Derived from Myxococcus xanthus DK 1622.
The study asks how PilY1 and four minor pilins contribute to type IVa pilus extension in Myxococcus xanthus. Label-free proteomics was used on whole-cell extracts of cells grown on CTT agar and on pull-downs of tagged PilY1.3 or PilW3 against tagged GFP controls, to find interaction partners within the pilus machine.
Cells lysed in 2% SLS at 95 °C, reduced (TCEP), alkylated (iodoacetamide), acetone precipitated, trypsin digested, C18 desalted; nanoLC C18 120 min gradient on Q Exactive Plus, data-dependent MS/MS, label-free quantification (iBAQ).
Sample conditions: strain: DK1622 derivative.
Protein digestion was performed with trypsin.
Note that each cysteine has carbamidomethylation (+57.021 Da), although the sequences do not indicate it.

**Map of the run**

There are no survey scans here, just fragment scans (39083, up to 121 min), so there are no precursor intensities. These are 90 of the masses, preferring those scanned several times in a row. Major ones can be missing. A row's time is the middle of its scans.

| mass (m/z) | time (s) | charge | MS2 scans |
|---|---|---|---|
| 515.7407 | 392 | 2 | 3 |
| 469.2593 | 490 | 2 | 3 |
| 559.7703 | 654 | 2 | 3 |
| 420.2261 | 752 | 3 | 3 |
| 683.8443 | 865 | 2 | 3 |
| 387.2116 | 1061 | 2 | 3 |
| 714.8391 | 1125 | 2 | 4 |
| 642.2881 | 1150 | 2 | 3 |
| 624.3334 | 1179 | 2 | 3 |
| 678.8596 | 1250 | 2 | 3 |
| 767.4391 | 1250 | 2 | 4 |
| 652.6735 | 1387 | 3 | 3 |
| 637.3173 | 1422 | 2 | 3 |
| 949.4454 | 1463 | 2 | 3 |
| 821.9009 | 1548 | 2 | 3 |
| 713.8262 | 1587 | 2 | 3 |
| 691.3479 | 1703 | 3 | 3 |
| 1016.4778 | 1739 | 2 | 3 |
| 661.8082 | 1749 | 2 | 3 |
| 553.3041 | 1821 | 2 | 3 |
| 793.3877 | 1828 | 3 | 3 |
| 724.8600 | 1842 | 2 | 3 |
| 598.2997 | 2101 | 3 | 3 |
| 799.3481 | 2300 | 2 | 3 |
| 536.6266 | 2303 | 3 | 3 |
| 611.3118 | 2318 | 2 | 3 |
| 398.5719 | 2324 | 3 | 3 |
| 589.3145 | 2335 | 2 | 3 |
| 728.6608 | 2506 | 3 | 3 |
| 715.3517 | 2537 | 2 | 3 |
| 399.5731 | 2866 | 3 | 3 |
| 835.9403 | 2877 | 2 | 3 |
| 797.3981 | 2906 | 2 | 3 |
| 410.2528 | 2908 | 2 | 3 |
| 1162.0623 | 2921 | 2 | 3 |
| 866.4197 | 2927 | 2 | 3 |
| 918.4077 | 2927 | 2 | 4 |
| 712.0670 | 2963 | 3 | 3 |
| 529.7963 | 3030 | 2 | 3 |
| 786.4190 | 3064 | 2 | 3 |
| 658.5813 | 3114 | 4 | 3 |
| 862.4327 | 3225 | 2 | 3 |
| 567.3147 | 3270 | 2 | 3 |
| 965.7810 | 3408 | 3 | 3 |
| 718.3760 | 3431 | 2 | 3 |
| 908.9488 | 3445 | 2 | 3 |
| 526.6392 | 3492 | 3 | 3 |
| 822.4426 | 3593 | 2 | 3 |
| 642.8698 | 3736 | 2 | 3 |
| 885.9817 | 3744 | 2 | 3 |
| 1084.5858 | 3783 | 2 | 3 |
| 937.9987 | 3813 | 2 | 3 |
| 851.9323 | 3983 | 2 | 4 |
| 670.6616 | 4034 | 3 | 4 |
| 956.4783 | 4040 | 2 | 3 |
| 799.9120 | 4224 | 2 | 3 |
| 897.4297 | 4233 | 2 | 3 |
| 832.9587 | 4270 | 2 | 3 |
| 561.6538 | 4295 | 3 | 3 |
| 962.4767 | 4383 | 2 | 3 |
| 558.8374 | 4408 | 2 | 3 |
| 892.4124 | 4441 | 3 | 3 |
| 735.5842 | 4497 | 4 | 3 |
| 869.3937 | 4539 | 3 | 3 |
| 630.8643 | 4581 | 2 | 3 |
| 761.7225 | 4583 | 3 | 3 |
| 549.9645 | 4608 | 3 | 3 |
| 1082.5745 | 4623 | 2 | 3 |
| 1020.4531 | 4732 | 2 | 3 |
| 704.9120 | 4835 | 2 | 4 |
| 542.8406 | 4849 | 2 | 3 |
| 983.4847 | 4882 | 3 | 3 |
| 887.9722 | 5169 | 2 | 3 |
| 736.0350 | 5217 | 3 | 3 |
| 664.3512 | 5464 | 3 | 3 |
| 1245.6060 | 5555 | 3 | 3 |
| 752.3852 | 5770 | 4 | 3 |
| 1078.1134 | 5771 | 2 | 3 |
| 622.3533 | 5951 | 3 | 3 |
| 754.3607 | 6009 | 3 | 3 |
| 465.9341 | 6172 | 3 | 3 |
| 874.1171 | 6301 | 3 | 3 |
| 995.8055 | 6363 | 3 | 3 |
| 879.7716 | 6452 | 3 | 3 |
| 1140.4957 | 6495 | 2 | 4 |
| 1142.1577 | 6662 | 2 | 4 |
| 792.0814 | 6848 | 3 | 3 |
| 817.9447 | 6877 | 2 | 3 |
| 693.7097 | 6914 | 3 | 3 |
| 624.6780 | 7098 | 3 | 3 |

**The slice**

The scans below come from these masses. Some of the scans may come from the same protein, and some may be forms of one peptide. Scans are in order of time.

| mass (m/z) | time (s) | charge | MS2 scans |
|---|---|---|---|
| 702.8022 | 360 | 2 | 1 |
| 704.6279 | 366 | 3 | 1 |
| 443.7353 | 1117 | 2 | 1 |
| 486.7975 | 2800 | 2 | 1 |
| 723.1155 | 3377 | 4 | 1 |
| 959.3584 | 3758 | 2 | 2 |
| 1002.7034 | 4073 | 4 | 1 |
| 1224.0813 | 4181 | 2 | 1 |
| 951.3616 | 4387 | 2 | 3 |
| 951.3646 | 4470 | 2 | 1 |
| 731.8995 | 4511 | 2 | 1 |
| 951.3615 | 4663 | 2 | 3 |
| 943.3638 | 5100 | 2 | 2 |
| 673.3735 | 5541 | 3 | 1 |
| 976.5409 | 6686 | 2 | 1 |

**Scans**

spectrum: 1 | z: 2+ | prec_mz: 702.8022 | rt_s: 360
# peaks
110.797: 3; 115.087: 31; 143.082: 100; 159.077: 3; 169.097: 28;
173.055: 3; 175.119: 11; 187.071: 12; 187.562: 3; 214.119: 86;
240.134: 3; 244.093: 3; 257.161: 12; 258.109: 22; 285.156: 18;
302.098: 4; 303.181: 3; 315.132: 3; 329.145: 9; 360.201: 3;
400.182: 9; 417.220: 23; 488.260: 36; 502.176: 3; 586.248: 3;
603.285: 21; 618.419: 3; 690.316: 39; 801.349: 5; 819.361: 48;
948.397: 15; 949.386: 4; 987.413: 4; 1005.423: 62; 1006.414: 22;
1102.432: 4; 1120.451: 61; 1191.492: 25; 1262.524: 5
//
Putative IDs:
1) AAAADGEESDAGGQR [0.99]
Protein: Poly(A) polymerase I (pcnB, Q1D9A9)
Peak identities: 115.087 a2+ | 143.082 b2+ | 159.077 internal-AD-CO | 173.055 internal-DG | 175.119 y1+ | 187.071 internal-AD | 214.119 b3+ | 244.093 internal-ADG | 257.161 a4+ | 258.109 internal-AAD | 285.156 b4+ | 302.098 internal-DGE | 303.181 y2+ | 315.132 internal-AADG | 329.145 internal-AAAD | 360.201 y3+ | 400.182 b5+ | 417.220 y4+ | 488.260 y5+ | 586.248 b7+ | 603.285 y6+ | 690.316 y7+ | 801.349 y8-H2O+ | 819.361 y8+ | 948.397 y9+ | 987.413 y10-H2O+ | 1005.423 y10+ | 1102.432 b13+ | 1120.451 y11+ | 1191.492 y12+ | 1262.524 y13+

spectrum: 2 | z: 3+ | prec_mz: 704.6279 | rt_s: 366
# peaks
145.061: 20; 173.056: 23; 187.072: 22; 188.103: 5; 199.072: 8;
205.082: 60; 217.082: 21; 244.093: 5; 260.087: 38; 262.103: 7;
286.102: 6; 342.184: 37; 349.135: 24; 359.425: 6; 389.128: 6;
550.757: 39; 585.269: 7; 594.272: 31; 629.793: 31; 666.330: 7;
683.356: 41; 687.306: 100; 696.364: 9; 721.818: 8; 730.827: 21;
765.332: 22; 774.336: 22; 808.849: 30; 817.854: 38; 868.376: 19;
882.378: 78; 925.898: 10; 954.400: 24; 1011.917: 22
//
Putative IDs:
1) RRPSAN[+0.9840]GSSGESADSSSESGDA [0.95]
Protein: Poly(A) polymerase I (pcnB, Q1D9A9)
Peak identities: 145.061 internal-GS | 173.056 internal-N[+0.9840]G | 187.072 y2-H2O+ | 199.072 internal-ES-H2O | 205.082 y2+ | 217.082 internal-ES | 244.093 y3-H2O+ | 260.087 internal-N[+0.9840]GS | 262.103 y3+ | 342.184 b6++ | 349.135 y4+ | 389.128 internal-ESGD | 550.757 b11++ | 585.269 b12-H2O++ | 594.272 b12++ | 629.793 b13++ | 666.330 b6-NH3+ | 683.356 b6+ | 687.306 b14++ | 721.818 b15-H2O++ | 730.827 b15++ | 765.332 b16-H2O++ | 774.336 b16++ | 808.849 b17-H2O++ | 817.854 b17++ | 882.378 b18++ | 925.898 b19++ | 954.400 b20++ | 1011.917 b21++

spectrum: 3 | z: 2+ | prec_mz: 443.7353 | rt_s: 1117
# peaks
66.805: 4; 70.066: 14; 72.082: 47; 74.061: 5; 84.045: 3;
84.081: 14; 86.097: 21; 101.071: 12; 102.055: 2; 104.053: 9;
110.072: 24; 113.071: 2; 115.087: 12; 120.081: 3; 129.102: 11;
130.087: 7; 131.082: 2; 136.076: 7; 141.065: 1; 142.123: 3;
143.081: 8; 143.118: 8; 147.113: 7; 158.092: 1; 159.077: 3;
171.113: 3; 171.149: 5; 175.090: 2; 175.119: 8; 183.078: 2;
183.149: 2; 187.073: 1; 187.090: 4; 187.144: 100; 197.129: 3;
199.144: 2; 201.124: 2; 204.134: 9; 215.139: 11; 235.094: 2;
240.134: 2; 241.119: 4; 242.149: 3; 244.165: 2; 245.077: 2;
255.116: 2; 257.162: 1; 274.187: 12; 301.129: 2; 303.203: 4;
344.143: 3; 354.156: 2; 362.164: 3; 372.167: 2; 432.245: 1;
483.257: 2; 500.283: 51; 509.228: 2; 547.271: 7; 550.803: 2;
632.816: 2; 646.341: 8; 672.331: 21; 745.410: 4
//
Putative IDs:
1) TIGDPEVR [0.98]
Protein: Poly(A) polymerase I (pcnB, Q1D9A9)
Peak identities: 70.066 immonium P | 72.082 immonium V | 74.061 a1+ | 84.045 immonium E-H2O | 86.097 immonium L/I | 102.055 immonium E | 143.118 internal-IG-CO | 158.092 y1-NH3+ | 171.113 internal-IG | 175.119 y1+ | 187.144 a2+ | 197.129 b2-H2O+ | 215.139 b2+ | 244.165 a3+ | 257.162 y2-NH3+ | 274.187 y2+ | 483.257 y4-NH3+ | 500.283 y4+ | 672.331 y6+

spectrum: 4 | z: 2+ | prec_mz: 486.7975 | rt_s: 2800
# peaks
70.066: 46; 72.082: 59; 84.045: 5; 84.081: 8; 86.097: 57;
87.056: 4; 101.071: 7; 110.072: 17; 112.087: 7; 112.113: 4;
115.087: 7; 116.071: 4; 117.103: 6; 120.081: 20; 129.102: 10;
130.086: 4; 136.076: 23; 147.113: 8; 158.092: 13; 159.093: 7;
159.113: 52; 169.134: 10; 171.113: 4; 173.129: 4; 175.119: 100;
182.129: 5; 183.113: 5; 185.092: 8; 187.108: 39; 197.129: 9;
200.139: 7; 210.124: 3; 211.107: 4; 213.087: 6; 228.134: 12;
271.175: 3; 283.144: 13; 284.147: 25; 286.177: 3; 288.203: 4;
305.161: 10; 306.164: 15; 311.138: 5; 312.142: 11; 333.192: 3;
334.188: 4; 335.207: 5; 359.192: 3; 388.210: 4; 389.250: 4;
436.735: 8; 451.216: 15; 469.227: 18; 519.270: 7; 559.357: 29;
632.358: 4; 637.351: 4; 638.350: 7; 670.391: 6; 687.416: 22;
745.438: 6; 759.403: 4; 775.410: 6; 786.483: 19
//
Putative IDs:
1) SVVQGLTLR [0.99]
Protein: SPFH/band 7 domain protein (MXAN_6542, Q1CY59)
Peak identities: 72.082 immonium V | 84.045 immonium Q-NH3 | 86.097 immonium L/I | 101.071 immonium Q | 112.087 immonium R-NH3 | 158.092 y1-NH3+ | 159.113 a2+ | 171.113 internal-GL | 175.119 y1+ | 187.108 b2+ | 200.139 internal-VQ-CO | 228.134 internal-VQ | 271.175 y2-NH3+ | 286.177 b3+ | 288.203 y2+ | 335.207 y6-H2O++ | 389.250 y3+ | 559.357 y5+ | 670.391 y6-NH3+ | 687.416 y6+ | 786.483 y7+

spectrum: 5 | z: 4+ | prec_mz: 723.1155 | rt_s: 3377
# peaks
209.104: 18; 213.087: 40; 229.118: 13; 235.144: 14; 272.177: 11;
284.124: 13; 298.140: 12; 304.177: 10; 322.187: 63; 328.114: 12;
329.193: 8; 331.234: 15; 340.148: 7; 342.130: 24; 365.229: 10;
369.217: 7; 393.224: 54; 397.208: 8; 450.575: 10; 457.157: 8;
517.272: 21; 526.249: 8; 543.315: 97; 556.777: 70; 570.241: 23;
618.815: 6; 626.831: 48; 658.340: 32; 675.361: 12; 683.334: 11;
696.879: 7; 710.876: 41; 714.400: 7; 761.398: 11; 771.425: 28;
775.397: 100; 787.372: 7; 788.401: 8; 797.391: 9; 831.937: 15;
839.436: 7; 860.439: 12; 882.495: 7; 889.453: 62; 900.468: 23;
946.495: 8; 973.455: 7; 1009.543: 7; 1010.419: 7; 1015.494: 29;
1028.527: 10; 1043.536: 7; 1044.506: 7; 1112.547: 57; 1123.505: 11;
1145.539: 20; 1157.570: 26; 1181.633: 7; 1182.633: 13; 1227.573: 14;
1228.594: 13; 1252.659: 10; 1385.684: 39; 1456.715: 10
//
Putative IDs:
1) ALHAPHVRPSGEPAEIDPDELDPDALK [0.99]
Protein: Poly(A) polymerase I (pcnB, Q1D9A9)
Peak identities: 209.104 internal-HA | 213.087 internal-DP | 229.118 internal-ID | 284.124 internal-GEP | 298.140 internal-EPA | 304.177 b3-H2O+ | 322.187 b3+ | 328.114 internal-DPD | 331.234 y3+ | 342.130 internal-PDE | 365.229 a4+ | 393.224 b4+ | 397.208 internal-PDAL | 450.575 b13+++ | 457.157 internal-DPDE | 517.272 b15+++ | 526.249 internal-PAEID | 543.315 y5+ | 556.777 y10++ | 570.241 internal-PDELD | 626.831 b12++ | 658.340 y6+ | 675.361 b13++ | 710.876 b14++ | 771.425 y7+ | 775.397 b15++ | 831.937 b16++ | 889.453 b17++ | 900.468 y8+ | 1015.494 y9+ | 1112.547 y10+ | 1227.573 y11+ | 1252.659 b12+

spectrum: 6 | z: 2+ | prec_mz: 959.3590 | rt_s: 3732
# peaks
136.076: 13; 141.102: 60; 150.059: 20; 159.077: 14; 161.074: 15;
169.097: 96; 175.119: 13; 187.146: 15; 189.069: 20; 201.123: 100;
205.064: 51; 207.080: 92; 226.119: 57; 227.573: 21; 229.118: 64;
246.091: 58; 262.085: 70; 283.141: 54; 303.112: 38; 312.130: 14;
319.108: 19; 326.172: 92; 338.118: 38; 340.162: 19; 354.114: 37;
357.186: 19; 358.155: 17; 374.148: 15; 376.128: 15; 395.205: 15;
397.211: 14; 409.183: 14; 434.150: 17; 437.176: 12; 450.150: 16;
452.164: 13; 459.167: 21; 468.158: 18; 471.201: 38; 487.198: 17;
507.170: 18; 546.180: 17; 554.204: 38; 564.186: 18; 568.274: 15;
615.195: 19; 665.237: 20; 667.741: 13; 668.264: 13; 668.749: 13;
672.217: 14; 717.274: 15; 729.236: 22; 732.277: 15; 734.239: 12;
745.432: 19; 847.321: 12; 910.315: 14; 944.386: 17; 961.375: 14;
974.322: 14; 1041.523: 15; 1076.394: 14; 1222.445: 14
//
Putative IDs:
1) DLPAGGGMGGMGGMGGM[+15.9949]GGM[+15.9949]GM [0.98]
Protein: Chaperonin GroEL 2 (groEL2, Q1D2S1)
Peak identities: 150.059 y1+ | 189.069 y2-H2O+ | 201.123 a2+ | 207.080 y2+ | 226.119 internal-PAG | 229.118 b2+ | 246.091 internal-GGM | 262.085 internal-GGM[+15.9949] | 283.141 internal-PAGG | 303.112 internal-GGGM | 319.108 internal-GGM[+15.9949]G | 326.172 b3+ | 340.162 internal-PAGGG | 354.114 y3+ | 397.211 b4+ | 468.158 y5+ | 471.201 internal-PAGGGM | 568.274 b7+ | 615.195 y6+ | 665.237 y8-CH4SO+ | 672.217 y7+ | 729.236 y8+ | 974.322 y11+

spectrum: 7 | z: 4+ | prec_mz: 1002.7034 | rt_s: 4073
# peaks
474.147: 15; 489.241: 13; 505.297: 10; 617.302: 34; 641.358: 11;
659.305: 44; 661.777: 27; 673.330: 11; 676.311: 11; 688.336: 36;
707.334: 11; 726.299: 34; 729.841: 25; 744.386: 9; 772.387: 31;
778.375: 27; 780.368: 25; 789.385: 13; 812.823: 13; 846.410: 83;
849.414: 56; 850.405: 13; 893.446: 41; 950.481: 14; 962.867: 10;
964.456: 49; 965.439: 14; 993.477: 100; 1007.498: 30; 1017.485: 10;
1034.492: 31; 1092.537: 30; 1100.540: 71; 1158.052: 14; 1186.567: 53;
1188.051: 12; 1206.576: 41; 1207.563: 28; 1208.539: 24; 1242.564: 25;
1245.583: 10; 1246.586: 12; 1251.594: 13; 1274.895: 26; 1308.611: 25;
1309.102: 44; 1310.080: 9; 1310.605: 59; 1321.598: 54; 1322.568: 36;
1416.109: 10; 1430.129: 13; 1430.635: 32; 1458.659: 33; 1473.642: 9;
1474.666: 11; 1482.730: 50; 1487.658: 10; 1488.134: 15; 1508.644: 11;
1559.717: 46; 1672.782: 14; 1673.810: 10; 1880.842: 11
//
Putative IDs:
1) ANPTELEHAANGGEDEGDGEDLLITHDNVFGTAQQDAR at M+1 [0.55]
2) ANPTELEHAAN[+0.9840]GGEDEGDGEDLLITHDNVFGTAQQDAR [0.45]
Protein: Poly(A) polymerase I (pcnB, Q1D9A9)
Peak identities under the best match: 489.241 y4+ | 617.302 y5+ | 688.336 y6+ | 707.334 internal-PTELEH | 729.841 y13++ | 780.368 y14++ | 789.385 y7+ | 846.410 y8+ | 893.446 y16++ | 993.477 y9+ | 1007.498 y18++ | 1034.492 b10+ | 1092.537 y10+ | 1100.540 y20++ | 1158.052 y21++ | 1186.567 y22++ | 1206.576 y11+ | 1208.539 y34+++ | 1242.564 y23-NH3++ | 1308.611 y24++ | 1309.102 y24++ 13C | 1321.598 y12+ | 1430.129 y27++ | 1430.635 y27++ 13C | 1458.659 y13+ | 1559.717 y14+ | 1672.782 y15+

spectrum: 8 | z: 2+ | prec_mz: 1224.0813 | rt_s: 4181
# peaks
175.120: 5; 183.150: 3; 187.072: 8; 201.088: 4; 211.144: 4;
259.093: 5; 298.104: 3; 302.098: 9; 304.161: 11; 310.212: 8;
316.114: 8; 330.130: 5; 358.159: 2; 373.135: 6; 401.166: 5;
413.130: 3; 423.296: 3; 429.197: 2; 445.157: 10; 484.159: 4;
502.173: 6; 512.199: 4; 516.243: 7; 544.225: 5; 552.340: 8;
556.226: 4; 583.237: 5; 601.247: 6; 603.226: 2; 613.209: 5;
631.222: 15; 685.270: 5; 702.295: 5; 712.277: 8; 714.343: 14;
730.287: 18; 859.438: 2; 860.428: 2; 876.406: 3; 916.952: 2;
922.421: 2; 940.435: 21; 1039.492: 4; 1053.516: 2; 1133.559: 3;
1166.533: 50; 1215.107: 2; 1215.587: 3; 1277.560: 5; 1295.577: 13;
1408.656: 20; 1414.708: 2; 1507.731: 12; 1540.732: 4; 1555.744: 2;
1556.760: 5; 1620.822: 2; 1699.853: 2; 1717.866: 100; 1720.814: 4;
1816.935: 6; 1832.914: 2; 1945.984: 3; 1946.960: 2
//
Putative IDs:
1) GEDAEEVPIVLEPEPEPTPDER [0.99]
Protein: Poly(A) polymerase I (pcnB, Q1D9A9)
Peak identities: 175.120 y1+ | 183.150 internal-PI-CO | 187.072 b2+ | 201.088 internal-AE | 211.144 internal-PI | 259.093 internal-EE | 298.104 internal-EDA-H2O | 302.098 b3+ | 304.161 y2+ | 310.212 internal-VPI | 316.114 internal-EDA | 330.130 internal-AEE | 358.159 internal-EEV | 373.135 b4+ | 423.296 internal-PIVL | 429.197 internal-AEEV | 445.157 internal-EDAE | 502.173 b5+ | 516.243 y4+ | 552.340 internal-PIVLE | 603.226 a6+ | 613.209 b6-H2O+ | 631.222 b6+ | 702.295 a7+ | 712.277 b7-H2O+ | 714.343 y6+ | 730.287 b7+ | 859.438 y15++ | 922.421 b9-H2O+ | 940.435 b9+ | 1039.492 b10+ | 1166.533 y10+ | 1277.560 y11-H2O+ | 1295.577 y11+ | 1408.656 y12+ | 1507.731 b14+ | 1620.822 y14+ | 1699.853 y15-H2O+ | 1717.866 y15+ | 1816.935 y16+ | 1945.984 y17+

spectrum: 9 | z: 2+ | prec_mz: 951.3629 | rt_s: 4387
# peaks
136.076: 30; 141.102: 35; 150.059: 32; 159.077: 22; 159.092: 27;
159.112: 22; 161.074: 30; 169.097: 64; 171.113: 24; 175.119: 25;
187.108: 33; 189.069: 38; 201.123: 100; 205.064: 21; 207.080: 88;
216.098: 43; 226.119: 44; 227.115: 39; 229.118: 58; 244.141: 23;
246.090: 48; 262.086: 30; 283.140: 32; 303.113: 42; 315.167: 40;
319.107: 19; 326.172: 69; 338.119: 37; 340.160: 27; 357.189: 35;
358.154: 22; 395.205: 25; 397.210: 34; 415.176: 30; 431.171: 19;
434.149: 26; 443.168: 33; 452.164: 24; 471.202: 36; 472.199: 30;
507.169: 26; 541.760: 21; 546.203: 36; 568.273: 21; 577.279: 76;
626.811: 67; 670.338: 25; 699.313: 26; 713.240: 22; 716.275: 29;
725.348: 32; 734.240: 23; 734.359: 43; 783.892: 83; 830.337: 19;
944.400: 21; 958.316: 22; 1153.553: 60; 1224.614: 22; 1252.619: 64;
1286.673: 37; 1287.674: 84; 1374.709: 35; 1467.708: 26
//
Relative to scan 6, the neutral mass is about 15.99 Da lighter. Recurring here: that scan's b2+, b3+, b4+, b7+, y1+ and y2+. Moved by the same mass: scan 6's y3+ to 338.119, y5+ to 452.164, y8+ to 713.240.
Putative IDs:
1) DLPAGGGMGGMGGMGGM[+15.9949]GGMGM [0.85]
2) DLPAGGGMGGMGGM[+15.9949]GGMGGMGM [0.10]
Protein: Chaperonin GroEL 2 (groEL2, Q1D2S1)
Peak identities under the best match: 150.059 y1+ | 189.069 y2-H2O+ | 201.123 a2+ | 207.080 y2+ | 226.119 internal-PAG | 229.118 b2+ | 246.090 internal-GGM | 262.086 internal-GGM[+15.9949] | 283.140 internal-PAGG | 303.113 internal-GGGM | 319.107 internal-GGM[+15.9949]G | 326.172 b3+ | 338.119 y3+ | 340.160 internal-PAGGG | 397.210 b4+ | 452.164 y5+ | 471.202 internal-PAGGGM | 568.273 b7+ | 699.313 b8+ | 713.240 y8+ | 944.400 b11+

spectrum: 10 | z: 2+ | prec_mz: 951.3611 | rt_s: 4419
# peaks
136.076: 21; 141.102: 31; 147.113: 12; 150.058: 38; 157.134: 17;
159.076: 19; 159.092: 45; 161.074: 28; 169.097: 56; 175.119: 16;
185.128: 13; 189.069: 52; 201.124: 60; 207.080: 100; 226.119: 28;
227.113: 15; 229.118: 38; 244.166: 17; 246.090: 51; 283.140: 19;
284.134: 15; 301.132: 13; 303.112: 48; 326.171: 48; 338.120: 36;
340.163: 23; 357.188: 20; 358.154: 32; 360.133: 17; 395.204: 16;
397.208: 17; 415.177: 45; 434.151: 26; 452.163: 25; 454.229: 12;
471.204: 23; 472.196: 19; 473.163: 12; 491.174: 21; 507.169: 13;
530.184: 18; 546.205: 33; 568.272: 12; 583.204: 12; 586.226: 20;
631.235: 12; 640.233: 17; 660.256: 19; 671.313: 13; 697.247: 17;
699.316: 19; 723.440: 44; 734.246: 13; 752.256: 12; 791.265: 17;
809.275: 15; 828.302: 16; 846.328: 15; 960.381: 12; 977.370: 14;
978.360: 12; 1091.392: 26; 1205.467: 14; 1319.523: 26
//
The same precursor as scan 9. A modification may sit on another residue here, which would move the fragments between the two sites. Shared peaks include scan 9's b3+, b4+, b7+, b8+, y1+, y2+, y3+ and y5+.
Putative IDs:
1) DLPAGGGMGGM[+15.9949]GGMGGMGGMGM [0.85]
2) DLPAGGGMGGMGGM[+15.9949]GGMGGMGM [0.05]
Protein: Chaperonin GroEL 2 (groEL2, Q1D2S1)
Peak identities under the best match: 150.058 y1+ | 189.069 y2-H2O+ | 201.124 a2+ | 207.080 y2+ | 226.119 internal-PAG | 229.118 b2+ | 246.090 internal-GGM | 283.140 internal-PAGG | 303.112 internal-GGGM | 326.171 b3+ | 338.120 y3+ | 340.163 internal-PAGGG | 397.208 b4+ | 452.163 y5+ | 454.229 b5+ | 471.204 internal-PAGGGM | 568.272 b7+ | 583.204 y6+ | 671.313 a8+ | 697.247 y8+ | 699.316 b8+ | 1205.467 b14+ | 1319.523 b16+

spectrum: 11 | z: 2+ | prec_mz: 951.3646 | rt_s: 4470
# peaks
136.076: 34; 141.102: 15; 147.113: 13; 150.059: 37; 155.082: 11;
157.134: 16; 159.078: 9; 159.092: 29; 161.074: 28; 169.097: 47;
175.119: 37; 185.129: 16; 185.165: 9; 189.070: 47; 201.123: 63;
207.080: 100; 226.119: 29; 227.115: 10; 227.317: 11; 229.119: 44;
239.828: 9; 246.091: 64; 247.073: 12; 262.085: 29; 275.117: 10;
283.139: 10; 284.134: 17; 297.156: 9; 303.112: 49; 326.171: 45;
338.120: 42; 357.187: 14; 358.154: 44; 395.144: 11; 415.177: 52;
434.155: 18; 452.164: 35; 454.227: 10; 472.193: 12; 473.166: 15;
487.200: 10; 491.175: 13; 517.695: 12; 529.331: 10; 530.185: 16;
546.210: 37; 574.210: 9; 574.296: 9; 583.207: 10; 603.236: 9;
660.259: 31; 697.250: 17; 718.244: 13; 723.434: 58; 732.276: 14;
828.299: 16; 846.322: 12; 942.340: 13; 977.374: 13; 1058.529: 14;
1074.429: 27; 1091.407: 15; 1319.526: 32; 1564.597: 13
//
The same precursor as scan 9. A modification may sit on another residue here, which would move the fragments between the two sites. The peaks in common include scan 9's b2+, b3+, y1+, y2+, y3+ and y5+.
Putative IDs:
1) DLPAGGGMGGM[+15.9949]GGMGGMGGMGM [0.50]
2) DLPAGGGM[+15.9949]GGMGGMGGMGGMGM [0.45]
Protein: Chaperonin GroEL 2 (groEL2, Q1D2S1)
Peak identities under the best match: 150.059 y1+ | 189.070 y2-H2O+ | 201.123 a2+ | 207.080 y2+ | 226.119 internal-PAG | 229.119 b2+ | 246.091 internal-GGM | 262.085 internal-GGM[+15.9949] | 283.139 internal-PAGG | 303.112 internal-GGGM | 326.171 b3+ | 338.120 y3+ | 395.144 y4+ | 452.164 y5+ | 454.227 b5+ | 583.207 y6+ | 697.250 y8+ | 828.299 y9+ | 942.340 y11+ | 1074.429 b13+ | 1319.526 b16+ | 1564.597 b19+

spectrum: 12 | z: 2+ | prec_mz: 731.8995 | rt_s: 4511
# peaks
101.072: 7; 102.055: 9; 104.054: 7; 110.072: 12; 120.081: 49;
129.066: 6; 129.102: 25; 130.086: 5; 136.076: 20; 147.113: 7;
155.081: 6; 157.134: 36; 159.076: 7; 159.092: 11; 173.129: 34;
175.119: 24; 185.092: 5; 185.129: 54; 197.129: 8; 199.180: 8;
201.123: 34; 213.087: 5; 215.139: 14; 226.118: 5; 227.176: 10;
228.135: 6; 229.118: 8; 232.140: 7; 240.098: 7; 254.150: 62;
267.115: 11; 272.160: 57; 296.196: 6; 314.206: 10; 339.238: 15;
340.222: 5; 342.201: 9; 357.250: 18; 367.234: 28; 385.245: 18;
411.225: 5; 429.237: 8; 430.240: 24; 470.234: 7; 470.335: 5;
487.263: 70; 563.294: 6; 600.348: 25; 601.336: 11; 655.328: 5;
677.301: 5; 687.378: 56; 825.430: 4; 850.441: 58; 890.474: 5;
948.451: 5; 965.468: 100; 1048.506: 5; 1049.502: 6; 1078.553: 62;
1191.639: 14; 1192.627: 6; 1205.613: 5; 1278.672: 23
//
Putative IDs:
1) LASLLDYSLGPTGR [0.99]
Protein: SPFH/band 7 domain protein (MXAN_6542, Q1CY59)
Peak identities: 136.076 immonium Y | 155.081 internal-GP | 157.134 a2+ | 159.076 internal-AS | 173.129 internal-SL-CO | 175.119 y1+ | 185.129 b2+ | 199.180 internal-LL-CO | 201.123 internal-SL | 227.176 internal-LL | 229.118 internal-LD | 232.140 y2+ | 254.150 b3-H2O+ | 272.160 b3+ | 296.196 internal-SLL-H2O | 314.206 internal-SLL | 342.201 internal-LLD | 357.250 a4+ | 367.234 b4-H2O+ | 385.245 b4+ | 429.237 internal-SLLD | 430.240 y4+ | 470.234 y5-NH3+ | 487.263 y5+ | 600.348 y6+ | 687.378 y7+ | 850.441 y8+ | 948.451 y9-NH3+ | 965.468 y9+ | 1078.553 y10+ | 1191.639 y11+ | 1278.672 y12+

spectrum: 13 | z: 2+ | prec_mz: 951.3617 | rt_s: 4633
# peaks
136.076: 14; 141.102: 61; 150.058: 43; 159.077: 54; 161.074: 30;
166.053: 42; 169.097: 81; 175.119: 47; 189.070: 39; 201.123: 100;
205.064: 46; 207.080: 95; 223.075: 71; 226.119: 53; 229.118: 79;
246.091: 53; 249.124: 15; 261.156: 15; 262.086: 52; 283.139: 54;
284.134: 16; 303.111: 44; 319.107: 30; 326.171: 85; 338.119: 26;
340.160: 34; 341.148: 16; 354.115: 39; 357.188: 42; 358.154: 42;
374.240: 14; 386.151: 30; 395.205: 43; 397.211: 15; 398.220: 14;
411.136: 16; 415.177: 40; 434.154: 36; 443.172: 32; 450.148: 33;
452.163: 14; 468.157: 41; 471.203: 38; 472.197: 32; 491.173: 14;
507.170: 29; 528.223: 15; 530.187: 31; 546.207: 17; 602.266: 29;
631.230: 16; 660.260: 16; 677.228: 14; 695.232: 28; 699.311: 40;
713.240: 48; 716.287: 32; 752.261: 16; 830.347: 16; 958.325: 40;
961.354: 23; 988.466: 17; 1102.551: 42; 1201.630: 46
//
The same precursor as scan 10, but 4 min later. A modification may sit on another residue here, which would move the fragments between the two sites. Recurring here: that scan's b2+, b3+, b4+ and b8+.
Putative IDs:
1) DLPAGGGMGGMGGMGGMGGMGM[+15.9949] [0.90]
2) DLPAGGGMGGMGGMGGMGGM[+15.9949]GM [0.05]
Protein: Chaperonin GroEL 2 (groEL2, Q1D2S1)
Peak identities under the best match: 159.077 y2-CH4SO+ | 166.053 y1+ | 201.123 a2+ | 205.064 y2-H2O+ | 223.075 y2+ | 226.119 internal-PAG | 229.118 b2+ | 246.091 internal-GGM | 283.139 internal-PAGG | 303.111 internal-GGGM | 326.171 b3+ | 340.160 internal-PAGGG | 354.115 y3+ | 397.211 b4+ | 411.136 y4+ | 468.157 y5+ | 471.203 internal-PAGGGM | 699.311 b8+ | 713.240 y8+ | 958.325 y11+

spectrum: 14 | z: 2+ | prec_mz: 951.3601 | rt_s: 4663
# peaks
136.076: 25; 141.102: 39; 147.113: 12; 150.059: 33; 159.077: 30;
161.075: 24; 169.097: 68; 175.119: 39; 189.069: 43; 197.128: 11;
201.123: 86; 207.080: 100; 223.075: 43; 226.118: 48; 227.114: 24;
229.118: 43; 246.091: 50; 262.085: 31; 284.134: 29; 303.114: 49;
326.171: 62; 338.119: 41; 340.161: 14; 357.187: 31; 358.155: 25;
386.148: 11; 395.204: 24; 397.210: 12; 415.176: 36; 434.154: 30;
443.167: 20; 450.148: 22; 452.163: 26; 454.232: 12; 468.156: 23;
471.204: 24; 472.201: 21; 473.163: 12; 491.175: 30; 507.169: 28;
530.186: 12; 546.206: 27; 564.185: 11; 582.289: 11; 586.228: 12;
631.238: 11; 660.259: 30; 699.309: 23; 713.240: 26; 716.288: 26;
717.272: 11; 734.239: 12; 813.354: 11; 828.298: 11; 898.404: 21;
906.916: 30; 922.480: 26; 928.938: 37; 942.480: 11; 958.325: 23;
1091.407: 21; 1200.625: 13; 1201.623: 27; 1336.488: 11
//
Same precursor as scan 10, but 4 min later. A modification may sit on another residue here, which would move the fragments between the two sites. Shared peaks include that scan's b3+, b4+, b5+, b8+, y1+, y2+, y3+ and y5+.
Putative IDs:
1) DLPAGGGMGGMGGMGGM[+15.9949]GGMGM [0.70]
2) DLPAGGGMGGMGGM[+15.9949]GGMGGMGM [0.20]
3) DLPAGGGMGGMGGMGGMGGM[+15.9949]GM [0.10]
Protein: Chaperonin GroEL 2 (groEL2, Q1D2S1)
Peak identities under the best match: 150.059 y1+ | 189.069 y2-H2O+ | 201.123 a2+ | 207.080 y2+ | 226.118 internal-PAG | 229.118 b2+ | 246.091 internal-GGM | 262.085 internal-GGM[+15.9949] | 303.114 internal-GGGM | 326.171 b3+ | 338.119 y3+ | 340.161 internal-PAGGG | 397.210 b4+ | 452.163 y5+ | 454.232 b5+ | 471.204 internal-PAGGGM | 699.309 b8+ | 713.240 y8+ | 813.354 b10+ | 958.325 y11+

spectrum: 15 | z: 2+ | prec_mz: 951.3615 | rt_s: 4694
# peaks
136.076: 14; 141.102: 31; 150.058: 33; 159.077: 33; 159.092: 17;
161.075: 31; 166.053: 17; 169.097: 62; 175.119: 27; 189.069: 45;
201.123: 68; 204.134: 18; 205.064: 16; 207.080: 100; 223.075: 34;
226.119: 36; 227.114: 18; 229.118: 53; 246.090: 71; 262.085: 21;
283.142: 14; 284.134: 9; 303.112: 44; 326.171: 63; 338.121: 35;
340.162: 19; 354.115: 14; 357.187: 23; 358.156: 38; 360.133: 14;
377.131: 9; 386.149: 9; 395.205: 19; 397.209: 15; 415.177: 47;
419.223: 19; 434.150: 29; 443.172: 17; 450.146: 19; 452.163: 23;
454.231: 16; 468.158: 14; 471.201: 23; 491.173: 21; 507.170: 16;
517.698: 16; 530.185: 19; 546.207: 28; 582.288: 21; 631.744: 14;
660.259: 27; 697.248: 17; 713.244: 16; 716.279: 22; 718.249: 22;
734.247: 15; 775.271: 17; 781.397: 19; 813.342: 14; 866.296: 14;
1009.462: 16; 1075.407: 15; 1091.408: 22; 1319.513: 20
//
Putative IDs:
1) DLPAGGGMGGMGGM[+15.9949]GGMGGMGM [0.40]
2) DLPAGGGMGGM[+15.9949]GGMGGMGGMGM [0.40]
3) DLPAGGGM[+15.9949]GGMGGMGGMGGMGM [0.10]
Protein: Chaperonin GroEL 2 (groEL2, Q1D2S1)
Peak identities under the best match: 150.058 y1+ | 189.069 y2-H2O+ | 201.123 a2+ | 207.080 y2+ | 226.119 internal-PAG | 229.118 b2+ | 246.090 internal-GGM | 262.085 internal-GGM[+15.9949] | 283.142 internal-PAGG | 303.112 internal-GGGM | 326.171 b3+ | 338.121 y3+ | 340.162 internal-PAGGG | 377.131 y4-H2O+ | 397.209 b4+ | 452.163 y5+ | 454.231 b5+ | 471.201 internal-PAGGGM | 697.248 y8+ | 1319.513 b16+

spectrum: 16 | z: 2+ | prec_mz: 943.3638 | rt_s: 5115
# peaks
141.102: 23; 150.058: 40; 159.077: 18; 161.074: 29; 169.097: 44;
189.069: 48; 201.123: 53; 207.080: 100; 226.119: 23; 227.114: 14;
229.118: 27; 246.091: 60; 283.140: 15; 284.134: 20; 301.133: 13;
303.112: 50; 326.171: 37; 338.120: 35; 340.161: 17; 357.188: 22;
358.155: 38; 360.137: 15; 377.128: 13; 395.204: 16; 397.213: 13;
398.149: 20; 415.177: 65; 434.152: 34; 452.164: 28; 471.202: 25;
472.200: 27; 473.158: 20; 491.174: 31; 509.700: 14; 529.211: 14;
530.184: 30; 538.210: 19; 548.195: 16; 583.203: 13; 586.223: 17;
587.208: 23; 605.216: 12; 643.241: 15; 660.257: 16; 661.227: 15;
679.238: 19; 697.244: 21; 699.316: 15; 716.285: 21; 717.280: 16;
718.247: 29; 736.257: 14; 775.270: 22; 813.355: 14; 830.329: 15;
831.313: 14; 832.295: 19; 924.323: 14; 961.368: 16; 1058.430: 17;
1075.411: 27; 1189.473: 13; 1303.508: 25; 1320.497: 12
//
Compared with scan 10, the neutral mass is about 15.99 Da lighter. The peaks in common include scan 10's b4+, b8+, y1+, y2+, y3+, y5+, y6+ and y8+. Shifted by that mass: that scan's b14+ to 1189.473, b16+ to 1303.508.
Putative IDs:
1) DLPAGGGMGGMGGMGGMGGMGM [0.99]
Protein: Chaperonin GroEL 2 (groEL2, Q1D2S1)
Peak identities: 150.058 y1+ | 189.069 y2-H2O+ | 201.123 a2+ | 207.080 y2+ | 226.119 internal-PAG | 229.118 b2+ | 246.091 internal-GGM | 283.140 internal-PAGG | 303.112 internal-GGGM | 326.171 b3+ | 338.120 y3+ | 340.161 internal-PAGGG | 397.213 b4+ | 452.164 y5+ | 471.202 internal-PAGGGM | 583.203 y6+ | 697.244 y8+ | 699.316 b8+ | 813.355 b10+ | 1058.430 b13+ | 1189.473 b14+ | 1303.508 b16+

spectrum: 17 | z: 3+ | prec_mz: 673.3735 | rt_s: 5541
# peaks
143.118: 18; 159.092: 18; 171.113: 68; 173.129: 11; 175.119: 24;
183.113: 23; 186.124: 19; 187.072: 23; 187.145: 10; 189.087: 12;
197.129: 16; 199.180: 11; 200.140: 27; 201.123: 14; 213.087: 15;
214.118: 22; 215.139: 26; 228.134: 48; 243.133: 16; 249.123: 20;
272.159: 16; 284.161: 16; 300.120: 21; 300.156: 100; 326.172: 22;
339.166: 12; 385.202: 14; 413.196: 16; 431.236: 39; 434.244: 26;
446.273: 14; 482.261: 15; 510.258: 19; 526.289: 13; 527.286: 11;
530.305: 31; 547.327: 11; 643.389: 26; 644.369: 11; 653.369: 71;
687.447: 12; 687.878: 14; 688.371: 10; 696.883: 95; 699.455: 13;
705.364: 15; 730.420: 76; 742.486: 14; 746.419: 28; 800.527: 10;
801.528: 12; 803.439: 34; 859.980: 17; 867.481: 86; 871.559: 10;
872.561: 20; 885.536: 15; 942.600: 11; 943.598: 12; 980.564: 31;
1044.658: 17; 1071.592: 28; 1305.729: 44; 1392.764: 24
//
Putative IDs:
1) IGELNVSPDLLHSLVGAAGR [0.99]
Protein: SPFH/band 7 domain protein (MXAN_6542, Q1CY59)
Peak identities: 143.118 a2+ | 171.113 b2+ | 173.129 internal-SL-CO | 175.119 y1+ | 183.113 internal-SL-H2O | 186.124 internal-NV-CO | 187.072 internal-GE | 200.140 internal-LN-CO | 201.123 internal-SL | 213.087 internal-PD | 214.118 internal-NV | 215.139 internal-EL-CO | 228.134 internal-LN | 243.133 internal-EL | 272.159 a3+ | 284.161 internal-VSP | 300.120 internal-SPD | 300.156 b3+ | 326.172 internal-PDL | 431.236 y5+ | 434.244 y9++ | 510.258 b5-NH3+ | 527.286 b5+ | 530.305 y6+ | 547.327 y11++ | 643.389 y7+ | 644.369 y13-H2O++ | 653.369 y13++ | 687.878 y14-H2O++ | 688.371 b13++ | 696.883 y14++ | 730.420 y8+ | 746.419 y15++ | 803.439 y16++ | 859.980 y17++ | 867.481 y9+ | 980.564 y10+ | 1305.729 y13+ | 1392.764 y14+

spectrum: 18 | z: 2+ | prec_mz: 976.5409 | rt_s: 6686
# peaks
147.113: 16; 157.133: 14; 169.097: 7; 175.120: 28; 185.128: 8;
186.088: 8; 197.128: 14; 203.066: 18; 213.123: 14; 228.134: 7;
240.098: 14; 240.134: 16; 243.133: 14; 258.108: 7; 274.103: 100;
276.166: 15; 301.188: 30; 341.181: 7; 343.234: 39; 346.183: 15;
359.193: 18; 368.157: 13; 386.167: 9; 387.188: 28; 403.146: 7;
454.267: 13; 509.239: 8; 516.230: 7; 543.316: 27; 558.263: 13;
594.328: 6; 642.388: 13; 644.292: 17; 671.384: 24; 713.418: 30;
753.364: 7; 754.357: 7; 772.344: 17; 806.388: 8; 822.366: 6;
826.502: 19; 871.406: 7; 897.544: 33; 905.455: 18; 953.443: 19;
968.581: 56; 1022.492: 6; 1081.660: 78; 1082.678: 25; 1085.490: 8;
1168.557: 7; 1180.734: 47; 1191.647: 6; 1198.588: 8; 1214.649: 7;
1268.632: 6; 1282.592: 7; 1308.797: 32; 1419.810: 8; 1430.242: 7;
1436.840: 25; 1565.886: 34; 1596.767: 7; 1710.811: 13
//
Putative IDs:
1) SDAIEQQVLAALAVAEPVK [0.99]
Protein: SPFH/band 7 domain protein (MXAN_6542, Q1CY59)
Peak identities: 147.113 y1+ | 157.133 internal-AI-CO | 185.128 internal-AI | 197.128 internal-PV | 203.066 b2+ | 228.134 internal-QV | 240.098 internal-EQ-H2O | 243.133 internal-IE | 258.108 internal-EQ | 274.103 b3+ | 343.234 y3+ | 359.193 a4+ | 368.157 internal-EQQ-H2O | 386.167 internal-EQQ | 387.188 b4+ | 454.267 y4-H2O+ | 516.230 b5+ | 543.316 y5+ | 642.388 y6+ | 644.292 b6+ | 713.418 y7+ | 772.344 b7+ | 826.502 y8+ | 871.406 b8+ | 897.544 y9+ | 968.581 y10+ | 1081.660 y11+ | 1180.734 y12+ | 1308.797 y13+ | 1419.810 y14-NH3+ | 1436.840 y14+ | 1565.886 y15+

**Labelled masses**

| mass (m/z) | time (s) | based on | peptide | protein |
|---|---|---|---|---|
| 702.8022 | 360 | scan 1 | AAAADGEESDAGGQR | pcnB |
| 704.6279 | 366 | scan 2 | RRPSAN[+0.9840]GSSGESADSSSESGDA | pcnB |
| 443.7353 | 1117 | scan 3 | TIGDPEVR | pcnB |
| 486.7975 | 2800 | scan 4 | SVVQGLTLR | SPFH/band 7 domain protein (Q1CY59) |
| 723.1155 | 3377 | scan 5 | ALHAPHVRPSGEPAEIDPDELDPDALK | pcnB |
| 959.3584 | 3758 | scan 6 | DLPAGGGMGGMGGMGGM[+15.9949]GGM[+15.9949]GM | groEL2 |
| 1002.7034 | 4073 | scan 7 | ANPTELEHAANGGEDEGDGEDLLITHDNVFGTAQQDAR at M+1 (uncertain) | pcnB |
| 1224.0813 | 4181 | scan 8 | GEDAEEVPIVLEPEPEPTPDER | pcnB |
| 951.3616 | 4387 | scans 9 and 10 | DLPAGGGMGGM[+15.9949]GGMGGMGGMGM (site uncertain) | groEL2 |
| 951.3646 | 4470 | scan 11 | DLPAGGGMGGM[+15.9949]GGMGGMGGMGM (site uncertain) | groEL2 |
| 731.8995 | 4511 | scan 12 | LASLLDYSLGPTGR | SPFH/band 7 domain protein (Q1CY59) |
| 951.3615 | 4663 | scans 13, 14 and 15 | DLPAGGGMGGMGGMGGMGGMGM[+15.9949] (site uncertain) | groEL2 |
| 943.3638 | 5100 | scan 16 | DLPAGGGMGGMGGMGGMGGMGM | groEL2 |
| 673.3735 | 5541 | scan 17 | IGELNVSPDLLHSLVGAAGR | SPFH/band 7 domain protein (Q1CY59) |
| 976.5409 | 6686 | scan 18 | SDAIEQQVLAALAVAEPVK | SPFH/band 7 domain protein (Q1CY59) |

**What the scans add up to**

- Scans 1, 2, 3, 5, 7 and 8: 6 peptides of Poly(A) polymerase I (pcnB, Q1D9A9). These scans cover residues 76-124, 200-237, 272-279, 504-518 and 527-548 of its 548 residues.
- Scans 4, 12, 17 and 18: 4 peptides of SPFH/band 7 domain protein (MXAN_6542, Q1CY59). These scans cover residues 92-105, 128-136, 142-160 and 312-331 of its 333 residues.